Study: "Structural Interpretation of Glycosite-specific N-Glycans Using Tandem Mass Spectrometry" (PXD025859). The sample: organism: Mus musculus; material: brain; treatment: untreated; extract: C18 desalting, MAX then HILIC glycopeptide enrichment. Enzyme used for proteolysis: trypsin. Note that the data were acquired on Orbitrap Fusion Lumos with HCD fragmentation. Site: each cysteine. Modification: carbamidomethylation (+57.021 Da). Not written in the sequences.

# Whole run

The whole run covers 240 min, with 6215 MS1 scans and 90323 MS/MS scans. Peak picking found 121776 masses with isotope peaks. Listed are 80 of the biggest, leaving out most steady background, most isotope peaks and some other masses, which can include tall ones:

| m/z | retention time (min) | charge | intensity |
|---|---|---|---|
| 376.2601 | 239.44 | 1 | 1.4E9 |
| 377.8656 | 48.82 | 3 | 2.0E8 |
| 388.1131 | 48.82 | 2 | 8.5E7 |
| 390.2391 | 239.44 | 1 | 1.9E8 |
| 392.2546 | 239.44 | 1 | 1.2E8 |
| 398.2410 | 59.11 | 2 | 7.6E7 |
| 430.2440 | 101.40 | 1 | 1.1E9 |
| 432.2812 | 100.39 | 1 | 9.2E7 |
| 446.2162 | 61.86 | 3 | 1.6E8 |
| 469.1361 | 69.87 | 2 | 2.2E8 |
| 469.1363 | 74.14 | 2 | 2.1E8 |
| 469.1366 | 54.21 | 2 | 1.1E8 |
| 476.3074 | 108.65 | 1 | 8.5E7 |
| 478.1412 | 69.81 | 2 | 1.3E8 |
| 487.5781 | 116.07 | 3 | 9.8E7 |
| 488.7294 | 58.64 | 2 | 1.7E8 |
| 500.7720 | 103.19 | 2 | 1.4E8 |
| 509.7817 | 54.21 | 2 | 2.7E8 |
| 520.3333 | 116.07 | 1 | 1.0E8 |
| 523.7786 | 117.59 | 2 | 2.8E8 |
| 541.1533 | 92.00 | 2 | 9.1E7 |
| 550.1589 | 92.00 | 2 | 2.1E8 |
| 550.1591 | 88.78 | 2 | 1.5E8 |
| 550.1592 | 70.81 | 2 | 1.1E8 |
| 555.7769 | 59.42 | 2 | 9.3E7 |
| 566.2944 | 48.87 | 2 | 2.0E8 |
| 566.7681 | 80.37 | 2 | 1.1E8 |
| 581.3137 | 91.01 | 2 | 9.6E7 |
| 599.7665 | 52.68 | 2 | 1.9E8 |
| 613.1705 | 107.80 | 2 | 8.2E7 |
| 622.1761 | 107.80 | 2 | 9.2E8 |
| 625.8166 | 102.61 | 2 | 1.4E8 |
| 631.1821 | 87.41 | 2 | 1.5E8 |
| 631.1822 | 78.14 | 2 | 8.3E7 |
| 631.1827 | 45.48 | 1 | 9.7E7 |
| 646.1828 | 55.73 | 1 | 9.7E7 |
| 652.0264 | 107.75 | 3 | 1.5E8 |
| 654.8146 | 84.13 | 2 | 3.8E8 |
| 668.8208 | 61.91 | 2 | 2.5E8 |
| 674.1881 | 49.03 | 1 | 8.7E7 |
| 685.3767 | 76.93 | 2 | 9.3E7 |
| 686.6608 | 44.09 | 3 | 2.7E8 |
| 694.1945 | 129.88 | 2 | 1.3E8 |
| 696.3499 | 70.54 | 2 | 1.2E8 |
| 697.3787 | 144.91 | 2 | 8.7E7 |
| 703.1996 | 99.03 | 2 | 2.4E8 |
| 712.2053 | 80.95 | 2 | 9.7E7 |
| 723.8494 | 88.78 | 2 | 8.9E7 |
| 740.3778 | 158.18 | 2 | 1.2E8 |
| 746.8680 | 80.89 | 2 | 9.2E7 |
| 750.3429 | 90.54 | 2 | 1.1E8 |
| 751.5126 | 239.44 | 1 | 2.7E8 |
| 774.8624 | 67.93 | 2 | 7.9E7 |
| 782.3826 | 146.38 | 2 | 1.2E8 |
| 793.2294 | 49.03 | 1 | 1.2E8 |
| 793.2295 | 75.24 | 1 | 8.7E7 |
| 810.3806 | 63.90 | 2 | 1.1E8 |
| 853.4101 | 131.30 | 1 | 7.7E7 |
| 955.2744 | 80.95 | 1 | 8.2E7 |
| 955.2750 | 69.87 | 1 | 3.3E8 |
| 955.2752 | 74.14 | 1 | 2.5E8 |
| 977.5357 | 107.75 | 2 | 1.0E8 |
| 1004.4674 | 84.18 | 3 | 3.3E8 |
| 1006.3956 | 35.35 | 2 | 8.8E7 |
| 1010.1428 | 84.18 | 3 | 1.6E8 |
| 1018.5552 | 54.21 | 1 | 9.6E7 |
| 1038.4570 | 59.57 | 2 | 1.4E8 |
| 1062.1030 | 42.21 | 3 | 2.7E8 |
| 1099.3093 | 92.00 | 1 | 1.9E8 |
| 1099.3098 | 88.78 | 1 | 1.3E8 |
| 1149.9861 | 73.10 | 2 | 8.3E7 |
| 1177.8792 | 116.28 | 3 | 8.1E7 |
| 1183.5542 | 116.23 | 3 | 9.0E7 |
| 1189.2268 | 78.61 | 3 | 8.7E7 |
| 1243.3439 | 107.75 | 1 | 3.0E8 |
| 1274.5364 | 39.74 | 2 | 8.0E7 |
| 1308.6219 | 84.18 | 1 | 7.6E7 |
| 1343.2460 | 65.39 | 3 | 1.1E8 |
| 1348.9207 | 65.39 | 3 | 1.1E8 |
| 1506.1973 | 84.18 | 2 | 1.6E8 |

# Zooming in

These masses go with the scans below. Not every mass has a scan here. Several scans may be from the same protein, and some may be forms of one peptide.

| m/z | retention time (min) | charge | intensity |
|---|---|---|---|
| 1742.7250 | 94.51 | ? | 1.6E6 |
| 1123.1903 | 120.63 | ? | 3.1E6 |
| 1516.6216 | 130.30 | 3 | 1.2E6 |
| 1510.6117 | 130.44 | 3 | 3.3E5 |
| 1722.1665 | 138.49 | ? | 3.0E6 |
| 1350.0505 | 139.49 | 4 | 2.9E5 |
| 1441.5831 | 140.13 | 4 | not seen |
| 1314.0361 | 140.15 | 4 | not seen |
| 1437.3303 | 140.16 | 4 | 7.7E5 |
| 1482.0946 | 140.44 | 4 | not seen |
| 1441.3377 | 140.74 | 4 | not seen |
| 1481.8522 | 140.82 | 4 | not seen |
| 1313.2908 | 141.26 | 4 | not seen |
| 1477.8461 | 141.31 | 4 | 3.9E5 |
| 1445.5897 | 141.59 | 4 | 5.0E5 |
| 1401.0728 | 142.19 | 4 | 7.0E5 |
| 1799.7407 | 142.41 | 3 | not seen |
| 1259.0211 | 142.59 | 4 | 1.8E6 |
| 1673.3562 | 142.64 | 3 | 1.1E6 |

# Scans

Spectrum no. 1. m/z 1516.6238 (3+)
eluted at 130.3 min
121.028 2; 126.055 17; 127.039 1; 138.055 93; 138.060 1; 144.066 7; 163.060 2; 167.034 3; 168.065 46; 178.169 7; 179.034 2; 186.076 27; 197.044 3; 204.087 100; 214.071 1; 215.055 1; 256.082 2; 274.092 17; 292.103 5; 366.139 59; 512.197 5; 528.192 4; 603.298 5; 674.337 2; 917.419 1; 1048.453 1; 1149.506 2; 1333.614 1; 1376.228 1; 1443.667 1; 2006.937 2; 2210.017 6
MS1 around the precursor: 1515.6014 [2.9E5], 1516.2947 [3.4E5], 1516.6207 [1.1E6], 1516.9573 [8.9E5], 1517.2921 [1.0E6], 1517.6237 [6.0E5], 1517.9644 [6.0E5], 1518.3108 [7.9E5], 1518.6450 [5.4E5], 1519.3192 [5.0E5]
Candidate sequences:
* AVISMLNETMNEAPEETK with an N-glycan of about 2540 Da, composition not settled, taking the precursor as the M+1 isotope peak: fairly high
Protein: Excitatory amino acid transporter 2 (Slc1a2, P43006)
Ions assigned: 603.298 is y(5)+, 674.337 is y(6)+, 917.419 is y(8)+, 1048.453 is y(9)+, 1149.506 is y(10)+, 1333.614 is b(12)+, 138.055 is oxonium HexNAc fragment, 144.066 is oxonium HexNAc fragment, 168.065 is oxonium HexNAc-2H2O, 186.076 is oxonium HexNAc-H2O, 204.087 is oxonium HexNAc, 366.139 is oxonium HexHexNAc, 512.197 is oxonium HexHexNAcFuc, 528.192 is oxonium Hex2HexNAc, 2006.937 is Y0+, 2210.017 is Y1+

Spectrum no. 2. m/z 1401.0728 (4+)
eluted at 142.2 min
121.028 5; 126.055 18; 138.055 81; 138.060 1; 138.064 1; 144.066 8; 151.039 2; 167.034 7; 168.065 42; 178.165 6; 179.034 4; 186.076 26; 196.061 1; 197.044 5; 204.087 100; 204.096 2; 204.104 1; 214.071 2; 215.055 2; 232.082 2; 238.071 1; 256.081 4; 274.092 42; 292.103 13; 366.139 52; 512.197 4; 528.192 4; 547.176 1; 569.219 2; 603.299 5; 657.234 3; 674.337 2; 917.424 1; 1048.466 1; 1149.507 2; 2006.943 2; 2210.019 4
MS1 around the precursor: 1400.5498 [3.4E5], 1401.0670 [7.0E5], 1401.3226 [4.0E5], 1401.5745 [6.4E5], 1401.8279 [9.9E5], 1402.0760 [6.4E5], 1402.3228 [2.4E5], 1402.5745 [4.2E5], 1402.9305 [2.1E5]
Candidate sequences:
* AVISMLNETMNEAPEETK plus an N-glycan near 3592 Da; its composition is open, taking the precursor as the M+2 isotope peak: fairly high
Protein: Excitatory amino acid transporter 2 (Slc1a2, P43006)
Ions assigned: 603.299 is y(5)+, 674.337 is y(6)+, 917.424 is y(8)+, 1048.466 is y(9)+, 1149.507 is y(10)+, 138.055 is oxonium HexNAc fragment, 144.066 is oxonium HexNAc fragment, 168.065 is oxonium HexNAc-2H2O, 186.076 is oxonium HexNAc-H2O, 204.087 is oxonium HexNAc, 274.092 is oxonium NeuAc-H2O, 292.103 is oxonium NeuAc, 366.139 is oxonium HexHexNAc, 512.197 is oxonium HexHexNAcFuc, 528.192 is oxonium Hex2HexNAc, 657.234 is oxonium HexHexNAcNeuAc, 2006.943 is Y0+, 2210.019 is Y1+

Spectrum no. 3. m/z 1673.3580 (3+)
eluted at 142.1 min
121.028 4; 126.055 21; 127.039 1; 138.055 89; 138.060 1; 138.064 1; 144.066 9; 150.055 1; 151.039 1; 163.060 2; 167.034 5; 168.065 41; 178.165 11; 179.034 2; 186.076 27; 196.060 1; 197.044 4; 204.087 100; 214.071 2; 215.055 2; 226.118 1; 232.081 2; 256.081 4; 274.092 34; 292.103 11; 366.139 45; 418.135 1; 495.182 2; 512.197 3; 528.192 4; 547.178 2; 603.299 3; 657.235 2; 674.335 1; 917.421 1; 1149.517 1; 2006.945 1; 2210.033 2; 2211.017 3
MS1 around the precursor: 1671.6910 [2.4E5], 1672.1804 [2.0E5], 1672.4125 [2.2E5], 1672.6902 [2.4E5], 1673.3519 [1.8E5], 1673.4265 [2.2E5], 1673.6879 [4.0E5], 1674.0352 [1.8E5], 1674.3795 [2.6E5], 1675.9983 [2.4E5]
Candidate sequences:
* AVISMLNETMNEAPEETK, glycosylated (about 3010 Da of glycan, composition uncertain), taking the precursor as the M+1 isotope peak: fairly high
Protein: Excitatory amino acid transporter 2 (Slc1a2, P43006)
Ions assigned: 603.299 is y(5)+, 674.335 is y(6)+, 917.421 is y(8)+, 1149.517 is y(10)+, 138.055 is oxonium HexNAc fragment, 144.066 is oxonium HexNAc fragment, 168.065 is oxonium HexNAc-2H2O, 186.076 is oxonium HexNAc-H2O, 204.087 is oxonium HexNAc, 366.139 is oxonium HexHexNAc, 512.197 is oxonium HexHexNAcFuc, 528.192 is oxonium Hex2HexNAc, 2006.945 is Y0+, 2210.033 is Y1+

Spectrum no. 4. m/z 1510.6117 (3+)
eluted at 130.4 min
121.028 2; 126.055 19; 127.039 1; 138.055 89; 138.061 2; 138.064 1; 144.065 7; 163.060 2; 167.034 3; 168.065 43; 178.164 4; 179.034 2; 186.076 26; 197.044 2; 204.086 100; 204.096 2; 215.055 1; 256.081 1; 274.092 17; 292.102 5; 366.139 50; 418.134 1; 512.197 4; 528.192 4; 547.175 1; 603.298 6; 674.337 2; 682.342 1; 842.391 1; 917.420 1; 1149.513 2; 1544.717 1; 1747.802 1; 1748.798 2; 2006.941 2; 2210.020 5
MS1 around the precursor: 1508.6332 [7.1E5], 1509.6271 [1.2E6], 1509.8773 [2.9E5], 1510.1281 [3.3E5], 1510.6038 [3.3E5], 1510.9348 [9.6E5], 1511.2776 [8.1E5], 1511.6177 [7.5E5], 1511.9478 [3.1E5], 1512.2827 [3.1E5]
Candidate sequences:
* AVISMLNETMNEAPEETK with an N-glycan of about 2523 Da, composition not settled: fairly high
Protein: Excitatory amino acid transporter 2 (Slc1a2, P43006)
Ions assigned: 603.298 is y(5)+, 674.337 is y(6)+, 917.420 is y(8)+, 1149.513 is y(10)+, 138.055 is oxonium HexNAc fragment, 144.065 is oxonium HexNAc fragment, 168.065 is oxonium HexNAc-2H2O, 186.076 is oxonium HexNAc-H2O, 204.086 is oxonium HexNAc, 274.092 is oxonium NeuAc-H2O, 292.102 is oxonium NeuAc, 366.139 is oxonium HexHexNAc, 528.192 is oxonium Hex2HexNAc, 2006.941 is Y0+, 2210.020 is Y1+

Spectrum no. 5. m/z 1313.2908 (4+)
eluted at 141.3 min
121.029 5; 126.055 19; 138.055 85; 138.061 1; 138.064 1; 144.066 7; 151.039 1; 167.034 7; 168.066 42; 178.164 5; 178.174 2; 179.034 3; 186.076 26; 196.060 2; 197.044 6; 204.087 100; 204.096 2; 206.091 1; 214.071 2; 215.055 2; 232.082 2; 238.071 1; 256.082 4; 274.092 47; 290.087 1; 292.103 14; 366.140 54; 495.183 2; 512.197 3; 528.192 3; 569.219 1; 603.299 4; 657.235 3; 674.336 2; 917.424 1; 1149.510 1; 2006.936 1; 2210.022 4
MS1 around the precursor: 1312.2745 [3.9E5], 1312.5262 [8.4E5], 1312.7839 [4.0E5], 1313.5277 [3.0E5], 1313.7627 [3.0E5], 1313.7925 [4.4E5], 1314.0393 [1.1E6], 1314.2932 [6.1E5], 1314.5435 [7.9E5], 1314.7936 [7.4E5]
Candidate sequences:
* AVISMLNETMNEAPEETK carrying about 3243 Da of N-glycan of unsettled composition: fairly high
Protein: Excitatory amino acid transporter 2 (Slc1a2, P43006)
Ions assigned: 603.299 is y(5)+, 674.336 is y(6)+, 917.424 is y(8)+, 1149.510 is y(10)+, 138.055 is oxonium HexNAc fragment, 144.066 is oxonium HexNAc fragment, 168.066 is oxonium HexNAc-2H2O, 186.076 is oxonium HexNAc-H2O, 204.087 is oxonium HexNAc, 274.092 is oxonium NeuAc-H2O, 292.103 is oxonium NeuAc, 366.140 is oxonium HexHexNAc, 512.197 is oxonium HexHexNAcFuc, 528.192 is oxonium Hex2HexNAc, 657.235 is oxonium HexHexNAcNeuAc, 2006.936 is Y0+, 2210.022 is Y1+

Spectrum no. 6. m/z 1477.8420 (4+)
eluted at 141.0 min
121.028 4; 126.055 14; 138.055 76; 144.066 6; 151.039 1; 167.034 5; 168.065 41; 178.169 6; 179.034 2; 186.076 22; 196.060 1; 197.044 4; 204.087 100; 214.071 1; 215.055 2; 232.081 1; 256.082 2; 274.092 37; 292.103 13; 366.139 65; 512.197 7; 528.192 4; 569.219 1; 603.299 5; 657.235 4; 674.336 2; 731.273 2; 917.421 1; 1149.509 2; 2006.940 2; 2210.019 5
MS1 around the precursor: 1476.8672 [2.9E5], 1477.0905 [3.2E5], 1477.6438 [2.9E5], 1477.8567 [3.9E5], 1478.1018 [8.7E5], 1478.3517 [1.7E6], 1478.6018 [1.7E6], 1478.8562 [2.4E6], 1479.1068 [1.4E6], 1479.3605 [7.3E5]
Candidate sequences:
* AVISMLNETMNEAPEETK carrying about 3900 Da of N-glycan of unsettled composition, taking the precursor as the M+1 isotope peak: fairly high
Protein: Excitatory amino acid transporter 2 (Slc1a2, P43006)
Ions assigned: 603.299 is y(5)+, 674.336 is y(6)+, 917.421 is y(8)+, 1149.509 is y(10)+, 138.055 is oxonium HexNAc fragment, 144.066 is oxonium HexNAc fragment, 168.065 is oxonium HexNAc-2H2O, 186.076 is oxonium HexNAc-H2O, 204.087 is oxonium HexNAc, 274.092 is oxonium NeuAc-H2O, 292.103 is oxonium NeuAc, 366.139 is oxonium HexHexNAc, 512.197 is oxonium HexHexNAcFuc, 528.192 is oxonium Hex2HexNAc, 657.235 is oxonium HexHexNAcNeuAc, 2006.940 is Y0+, 2210.019 is Y1+

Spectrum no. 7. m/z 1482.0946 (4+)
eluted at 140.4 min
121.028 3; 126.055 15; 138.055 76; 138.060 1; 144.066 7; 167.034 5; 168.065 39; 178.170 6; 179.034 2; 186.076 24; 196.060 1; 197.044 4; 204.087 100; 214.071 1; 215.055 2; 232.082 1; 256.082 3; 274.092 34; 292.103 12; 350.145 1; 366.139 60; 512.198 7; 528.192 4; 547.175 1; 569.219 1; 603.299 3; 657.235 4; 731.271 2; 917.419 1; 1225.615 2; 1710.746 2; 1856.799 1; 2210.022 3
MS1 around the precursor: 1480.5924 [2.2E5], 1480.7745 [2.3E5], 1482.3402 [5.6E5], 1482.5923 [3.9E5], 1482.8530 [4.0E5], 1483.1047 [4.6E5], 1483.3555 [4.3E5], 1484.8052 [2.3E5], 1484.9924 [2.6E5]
Candidate sequences: none found

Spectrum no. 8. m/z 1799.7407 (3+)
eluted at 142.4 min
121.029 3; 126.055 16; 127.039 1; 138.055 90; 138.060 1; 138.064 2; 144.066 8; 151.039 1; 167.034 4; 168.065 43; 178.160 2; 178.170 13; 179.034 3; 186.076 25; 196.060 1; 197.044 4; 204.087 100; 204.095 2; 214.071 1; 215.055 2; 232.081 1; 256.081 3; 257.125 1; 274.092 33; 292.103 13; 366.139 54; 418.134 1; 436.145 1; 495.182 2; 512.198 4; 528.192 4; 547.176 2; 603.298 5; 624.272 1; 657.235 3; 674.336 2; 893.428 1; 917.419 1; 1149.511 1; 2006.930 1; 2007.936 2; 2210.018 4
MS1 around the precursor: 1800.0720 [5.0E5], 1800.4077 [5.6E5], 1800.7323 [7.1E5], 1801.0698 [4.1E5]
Candidate sequences:
* AVISMLNETMNEAPEETK with an N-glycan of about 3389 Da, composition not settled, taking the precursor as the M+1 isotope peak: fairly high
Protein: Excitatory amino acid transporter 2 (Slc1a2, P43006)
Ions assigned: 603.298 is y(5)+, 674.336 is y(6)+, 917.419 is y(8)+, 1149.511 is y(10)+, 138.055 is oxonium HexNAc fragment, 144.066 is oxonium HexNAc fragment, 168.065 is oxonium HexNAc-2H2O, 186.076 is oxonium HexNAc-H2O, 204.087 is oxonium HexNAc, 274.092 is oxonium NeuAc-H2O, 292.103 is oxonium NeuAc, 366.139 is oxonium HexHexNAc, 512.198 is oxonium HexHexNAcFuc, 528.192 is oxonium Hex2HexNAc, 657.235 is oxonium HexHexNAcNeuAc, 2006.930 is Y0+, 2210.018 is Y1+, 2007.936 is Y0+ isotope

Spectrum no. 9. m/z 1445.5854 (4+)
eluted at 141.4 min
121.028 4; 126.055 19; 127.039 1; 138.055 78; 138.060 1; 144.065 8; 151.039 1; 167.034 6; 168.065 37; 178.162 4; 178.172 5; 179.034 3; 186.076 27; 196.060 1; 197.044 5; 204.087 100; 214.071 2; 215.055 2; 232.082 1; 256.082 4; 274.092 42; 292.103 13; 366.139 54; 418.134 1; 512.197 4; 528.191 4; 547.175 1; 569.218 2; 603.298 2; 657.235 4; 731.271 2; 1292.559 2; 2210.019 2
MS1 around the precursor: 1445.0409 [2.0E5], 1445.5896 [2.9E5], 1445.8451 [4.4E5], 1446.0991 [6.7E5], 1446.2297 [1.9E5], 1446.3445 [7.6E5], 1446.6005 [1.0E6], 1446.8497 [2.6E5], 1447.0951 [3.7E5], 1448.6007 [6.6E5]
Candidate sequences: no confident match

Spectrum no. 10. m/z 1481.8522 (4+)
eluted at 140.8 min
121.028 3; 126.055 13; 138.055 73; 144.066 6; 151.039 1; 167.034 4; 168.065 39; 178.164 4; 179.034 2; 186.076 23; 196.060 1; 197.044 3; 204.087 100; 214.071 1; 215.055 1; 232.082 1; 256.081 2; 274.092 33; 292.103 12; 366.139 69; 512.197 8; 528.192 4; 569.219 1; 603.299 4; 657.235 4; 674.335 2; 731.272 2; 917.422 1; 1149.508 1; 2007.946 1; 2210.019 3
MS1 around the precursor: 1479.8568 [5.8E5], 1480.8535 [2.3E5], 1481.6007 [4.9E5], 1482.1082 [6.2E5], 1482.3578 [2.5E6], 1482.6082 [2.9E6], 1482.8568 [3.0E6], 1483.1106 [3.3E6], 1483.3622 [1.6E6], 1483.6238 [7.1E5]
Candidate sequences: no confident match

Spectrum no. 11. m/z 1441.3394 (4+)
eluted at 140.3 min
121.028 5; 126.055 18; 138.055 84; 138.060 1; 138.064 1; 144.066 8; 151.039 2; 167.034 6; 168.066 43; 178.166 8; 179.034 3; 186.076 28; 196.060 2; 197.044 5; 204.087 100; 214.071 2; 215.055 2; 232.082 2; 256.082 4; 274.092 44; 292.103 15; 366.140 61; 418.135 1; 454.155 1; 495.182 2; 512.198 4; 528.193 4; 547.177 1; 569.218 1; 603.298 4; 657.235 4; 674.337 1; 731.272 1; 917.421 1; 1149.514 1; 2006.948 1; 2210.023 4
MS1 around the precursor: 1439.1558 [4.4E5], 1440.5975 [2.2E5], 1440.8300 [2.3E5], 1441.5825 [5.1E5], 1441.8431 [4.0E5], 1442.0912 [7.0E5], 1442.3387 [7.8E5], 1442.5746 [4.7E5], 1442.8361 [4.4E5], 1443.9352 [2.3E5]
Candidate sequences:
* AVISMLNETMNEAPEETK carrying about 3754 Da of N-glycan of unsettled composition, taking the precursor as the M+1 isotope peak: fairly high
Protein: Excitatory amino acid transporter 2 (Slc1a2, P43006)
Ions assigned: 603.298 is y(5)+, 674.337 is y(6)+, 917.421 is y(8)+, 1149.514 is y(10)+, 138.055 is oxonium HexNAc fragment, 144.066 is oxonium HexNAc fragment, 168.066 is oxonium HexNAc-2H2O, 186.076 is oxonium HexNAc-H2O, 204.087 is oxonium HexNAc, 274.092 is oxonium NeuAc-H2O, 292.103 is oxonium NeuAc, 366.140 is oxonium HexHexNAc, 512.198 is oxonium HexHexNAcFuc, 528.193 is oxonium Hex2HexNAc, 657.235 is oxonium HexHexNAcNeuAc, 2006.948 is Y0+, 2210.023 is Y1+

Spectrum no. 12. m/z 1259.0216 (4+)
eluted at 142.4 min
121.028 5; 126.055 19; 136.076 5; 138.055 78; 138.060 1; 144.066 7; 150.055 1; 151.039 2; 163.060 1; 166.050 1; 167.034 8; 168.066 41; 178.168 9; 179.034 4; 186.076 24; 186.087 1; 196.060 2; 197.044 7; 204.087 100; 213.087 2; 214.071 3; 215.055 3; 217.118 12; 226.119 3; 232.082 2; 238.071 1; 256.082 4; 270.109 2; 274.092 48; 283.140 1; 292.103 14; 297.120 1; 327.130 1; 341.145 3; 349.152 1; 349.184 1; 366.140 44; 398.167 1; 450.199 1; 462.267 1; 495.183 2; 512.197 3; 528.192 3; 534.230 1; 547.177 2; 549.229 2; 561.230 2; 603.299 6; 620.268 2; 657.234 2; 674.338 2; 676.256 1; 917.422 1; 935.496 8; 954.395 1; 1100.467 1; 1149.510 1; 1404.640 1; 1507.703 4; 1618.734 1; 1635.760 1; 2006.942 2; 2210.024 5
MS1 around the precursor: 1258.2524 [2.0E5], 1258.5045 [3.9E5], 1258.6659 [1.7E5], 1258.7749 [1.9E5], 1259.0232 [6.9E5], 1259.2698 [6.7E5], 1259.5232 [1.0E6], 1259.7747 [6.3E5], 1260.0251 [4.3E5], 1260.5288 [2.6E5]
Candidate sequences:
* AVISMLNETMNEAPEETK carrying about 3026 Da of N-glycan of unsettled composition: fairly high
Protein: Excitatory amino acid transporter 2 (Slc1a2, P43006)
Ions assigned: 603.299 is y(5)+, 674.338 is y(6)+, 917.422 is y(8)+, 1149.510 is y(10)+, 1404.640 is b(13)+, 138.055 is oxonium HexNAc fragment, 144.066 is oxonium HexNAc fragment, 168.066 is oxonium HexNAc-2H2O, 186.076 is oxonium HexNAc-H2O, 204.087 is oxonium HexNAc, 366.140 is oxonium HexHexNAc, 512.197 is oxonium HexHexNAcFuc, 528.192 is oxonium Hex2HexNAc, 2006.942 is Y0+, 2210.024 is Y1+

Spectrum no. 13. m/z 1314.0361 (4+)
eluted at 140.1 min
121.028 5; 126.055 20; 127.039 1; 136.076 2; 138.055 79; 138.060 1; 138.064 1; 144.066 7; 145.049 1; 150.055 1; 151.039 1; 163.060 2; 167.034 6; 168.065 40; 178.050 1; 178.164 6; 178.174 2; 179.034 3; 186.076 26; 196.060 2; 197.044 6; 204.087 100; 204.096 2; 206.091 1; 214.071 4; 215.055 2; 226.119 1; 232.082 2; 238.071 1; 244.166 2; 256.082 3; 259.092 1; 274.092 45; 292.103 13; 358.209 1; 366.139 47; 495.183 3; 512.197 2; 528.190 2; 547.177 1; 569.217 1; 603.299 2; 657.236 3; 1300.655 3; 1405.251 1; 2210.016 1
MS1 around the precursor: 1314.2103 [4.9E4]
Candidate sequences: unidentified

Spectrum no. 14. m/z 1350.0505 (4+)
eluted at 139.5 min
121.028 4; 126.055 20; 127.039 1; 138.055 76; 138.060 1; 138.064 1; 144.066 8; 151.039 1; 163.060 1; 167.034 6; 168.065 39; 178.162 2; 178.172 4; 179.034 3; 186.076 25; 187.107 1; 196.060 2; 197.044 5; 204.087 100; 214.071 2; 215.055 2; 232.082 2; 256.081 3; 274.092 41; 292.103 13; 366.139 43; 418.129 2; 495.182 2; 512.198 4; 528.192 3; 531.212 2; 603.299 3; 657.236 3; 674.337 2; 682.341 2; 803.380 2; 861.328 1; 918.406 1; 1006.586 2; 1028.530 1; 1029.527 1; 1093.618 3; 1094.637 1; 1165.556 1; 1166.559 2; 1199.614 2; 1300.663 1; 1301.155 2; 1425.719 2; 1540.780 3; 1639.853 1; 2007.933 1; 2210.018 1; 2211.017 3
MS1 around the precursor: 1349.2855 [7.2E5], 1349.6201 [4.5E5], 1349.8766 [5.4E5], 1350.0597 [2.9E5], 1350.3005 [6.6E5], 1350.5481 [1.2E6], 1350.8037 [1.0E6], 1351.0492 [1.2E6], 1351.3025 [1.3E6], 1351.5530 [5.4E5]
Candidate sequences: unknown

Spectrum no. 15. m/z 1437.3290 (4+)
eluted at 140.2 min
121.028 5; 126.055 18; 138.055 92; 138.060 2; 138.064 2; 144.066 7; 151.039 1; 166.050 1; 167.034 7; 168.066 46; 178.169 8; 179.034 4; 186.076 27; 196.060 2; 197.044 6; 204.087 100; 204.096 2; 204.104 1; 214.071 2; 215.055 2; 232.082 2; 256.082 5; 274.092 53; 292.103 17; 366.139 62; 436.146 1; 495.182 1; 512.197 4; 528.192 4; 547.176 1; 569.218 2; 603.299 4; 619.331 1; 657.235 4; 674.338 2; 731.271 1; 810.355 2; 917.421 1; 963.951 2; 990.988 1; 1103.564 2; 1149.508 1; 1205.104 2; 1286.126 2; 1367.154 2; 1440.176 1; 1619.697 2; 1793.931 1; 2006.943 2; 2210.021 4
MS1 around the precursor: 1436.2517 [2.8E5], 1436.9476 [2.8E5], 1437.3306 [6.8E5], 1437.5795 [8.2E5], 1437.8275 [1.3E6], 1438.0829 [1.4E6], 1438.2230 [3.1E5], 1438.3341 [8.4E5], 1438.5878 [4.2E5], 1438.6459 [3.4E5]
Candidate sequences:
* AVISMLNETMNEAPEETK with an N-glycan of about 3738 Da, composition not settled, taking the precursor as the M+1 isotope peak: fairly high
Protein: Excitatory amino acid transporter 2 (Slc1a2, P43006)
Ions assigned: 603.299 is y(5)+, 674.338 is y(6)+, 917.421 is y(8)+, 1149.508 is y(10)+, 1619.697 is y(14)-NH3+, 810.355 is y(14)-NH3++, 138.055 is oxonium HexNAc fragment, 144.066 is oxonium HexNAc fragment, 168.066 is oxonium HexNAc-2H2O, 186.076 is oxonium HexNAc-H2O, 204.087 is oxonium HexNAc, 274.092 is oxonium NeuAc-H2O, 292.103 is oxonium NeuAc, 366.139 is oxonium HexHexNAc, 512.197 is oxonium HexHexNAcFuc, 528.192 is oxonium Hex2HexNAc, 657.235 is oxonium HexHexNAcNeuAc, 2006.943 is Y0+, 2210.021 is Y1+

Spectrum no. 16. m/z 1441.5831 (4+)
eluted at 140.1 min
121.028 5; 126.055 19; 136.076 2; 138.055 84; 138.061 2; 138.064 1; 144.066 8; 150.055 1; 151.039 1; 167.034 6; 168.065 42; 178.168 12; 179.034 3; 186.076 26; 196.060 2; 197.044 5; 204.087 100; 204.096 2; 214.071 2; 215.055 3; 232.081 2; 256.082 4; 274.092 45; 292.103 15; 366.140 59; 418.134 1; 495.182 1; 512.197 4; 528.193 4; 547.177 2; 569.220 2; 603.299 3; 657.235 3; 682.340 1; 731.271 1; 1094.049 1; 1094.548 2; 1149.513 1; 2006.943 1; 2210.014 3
Candidate sequences: no peptide assigned

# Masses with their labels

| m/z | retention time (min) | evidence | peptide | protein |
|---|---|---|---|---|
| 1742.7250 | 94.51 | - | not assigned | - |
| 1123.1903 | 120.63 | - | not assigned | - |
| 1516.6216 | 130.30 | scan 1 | AVISMLNETMNEAPEETK, glycosylated (about 2540 Da of glycan, composition uncertain), taking the precursor as the M+1 isotope peak | Slc1a2 |
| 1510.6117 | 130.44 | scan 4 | AVISMLNETMNEAPEETK plus an N-glycan near 2523 Da; its composition is open | Slc1a2 |
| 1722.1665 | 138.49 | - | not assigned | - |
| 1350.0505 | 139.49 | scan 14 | not assigned | - |
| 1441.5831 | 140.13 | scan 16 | not assigned | - |
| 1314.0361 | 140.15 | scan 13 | not assigned | - |
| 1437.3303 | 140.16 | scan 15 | AVISMLNETMNEAPEETK, glycosylated (about 3738 Da of glycan, composition uncertain), taking the precursor as the M+1 isotope peak | Slc1a2 |
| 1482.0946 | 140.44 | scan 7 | not assigned | - |
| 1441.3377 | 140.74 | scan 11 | AVISMLNETMNEAPEETK carrying about 3754 Da of N-glycan of unsettled composition, taking the precursor as the M+1 isotope peak | Slc1a2 |
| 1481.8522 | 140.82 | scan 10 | not assigned | - |
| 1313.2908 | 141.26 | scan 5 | AVISMLNETMNEAPEETK plus an N-glycan near 3243 Da; its composition is open | Slc1a2 |
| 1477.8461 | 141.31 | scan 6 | AVISMLNETMNEAPEETK plus an N-glycan near 3900 Da; its composition is open, taking the precursor as the M+1 isotope peak | Slc1a2 |
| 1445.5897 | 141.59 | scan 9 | not assigned | - |
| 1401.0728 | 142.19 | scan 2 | AVISMLNETMNEAPEETK plus an N-glycan near 3592 Da; its composition is open, taking the precursor as the M+2 isotope peak | Slc1a2 |
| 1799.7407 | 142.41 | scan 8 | AVISMLNETMNEAPEETK plus an N-glycan near 3389 Da; its composition is open, taking the precursor as the M+1 isotope peak | Slc1a2 |
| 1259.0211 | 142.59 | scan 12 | AVISMLNETMNEAPEETK, glycosylated (about 3026 Da of glycan, composition uncertain) | Slc1a2 |
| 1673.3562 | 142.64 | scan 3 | AVISMLNETMNEAPEETK carrying about 3010 Da of N-glycan of unsettled composition, taking the precursor as the M+1 isotope peak | Slc1a2 |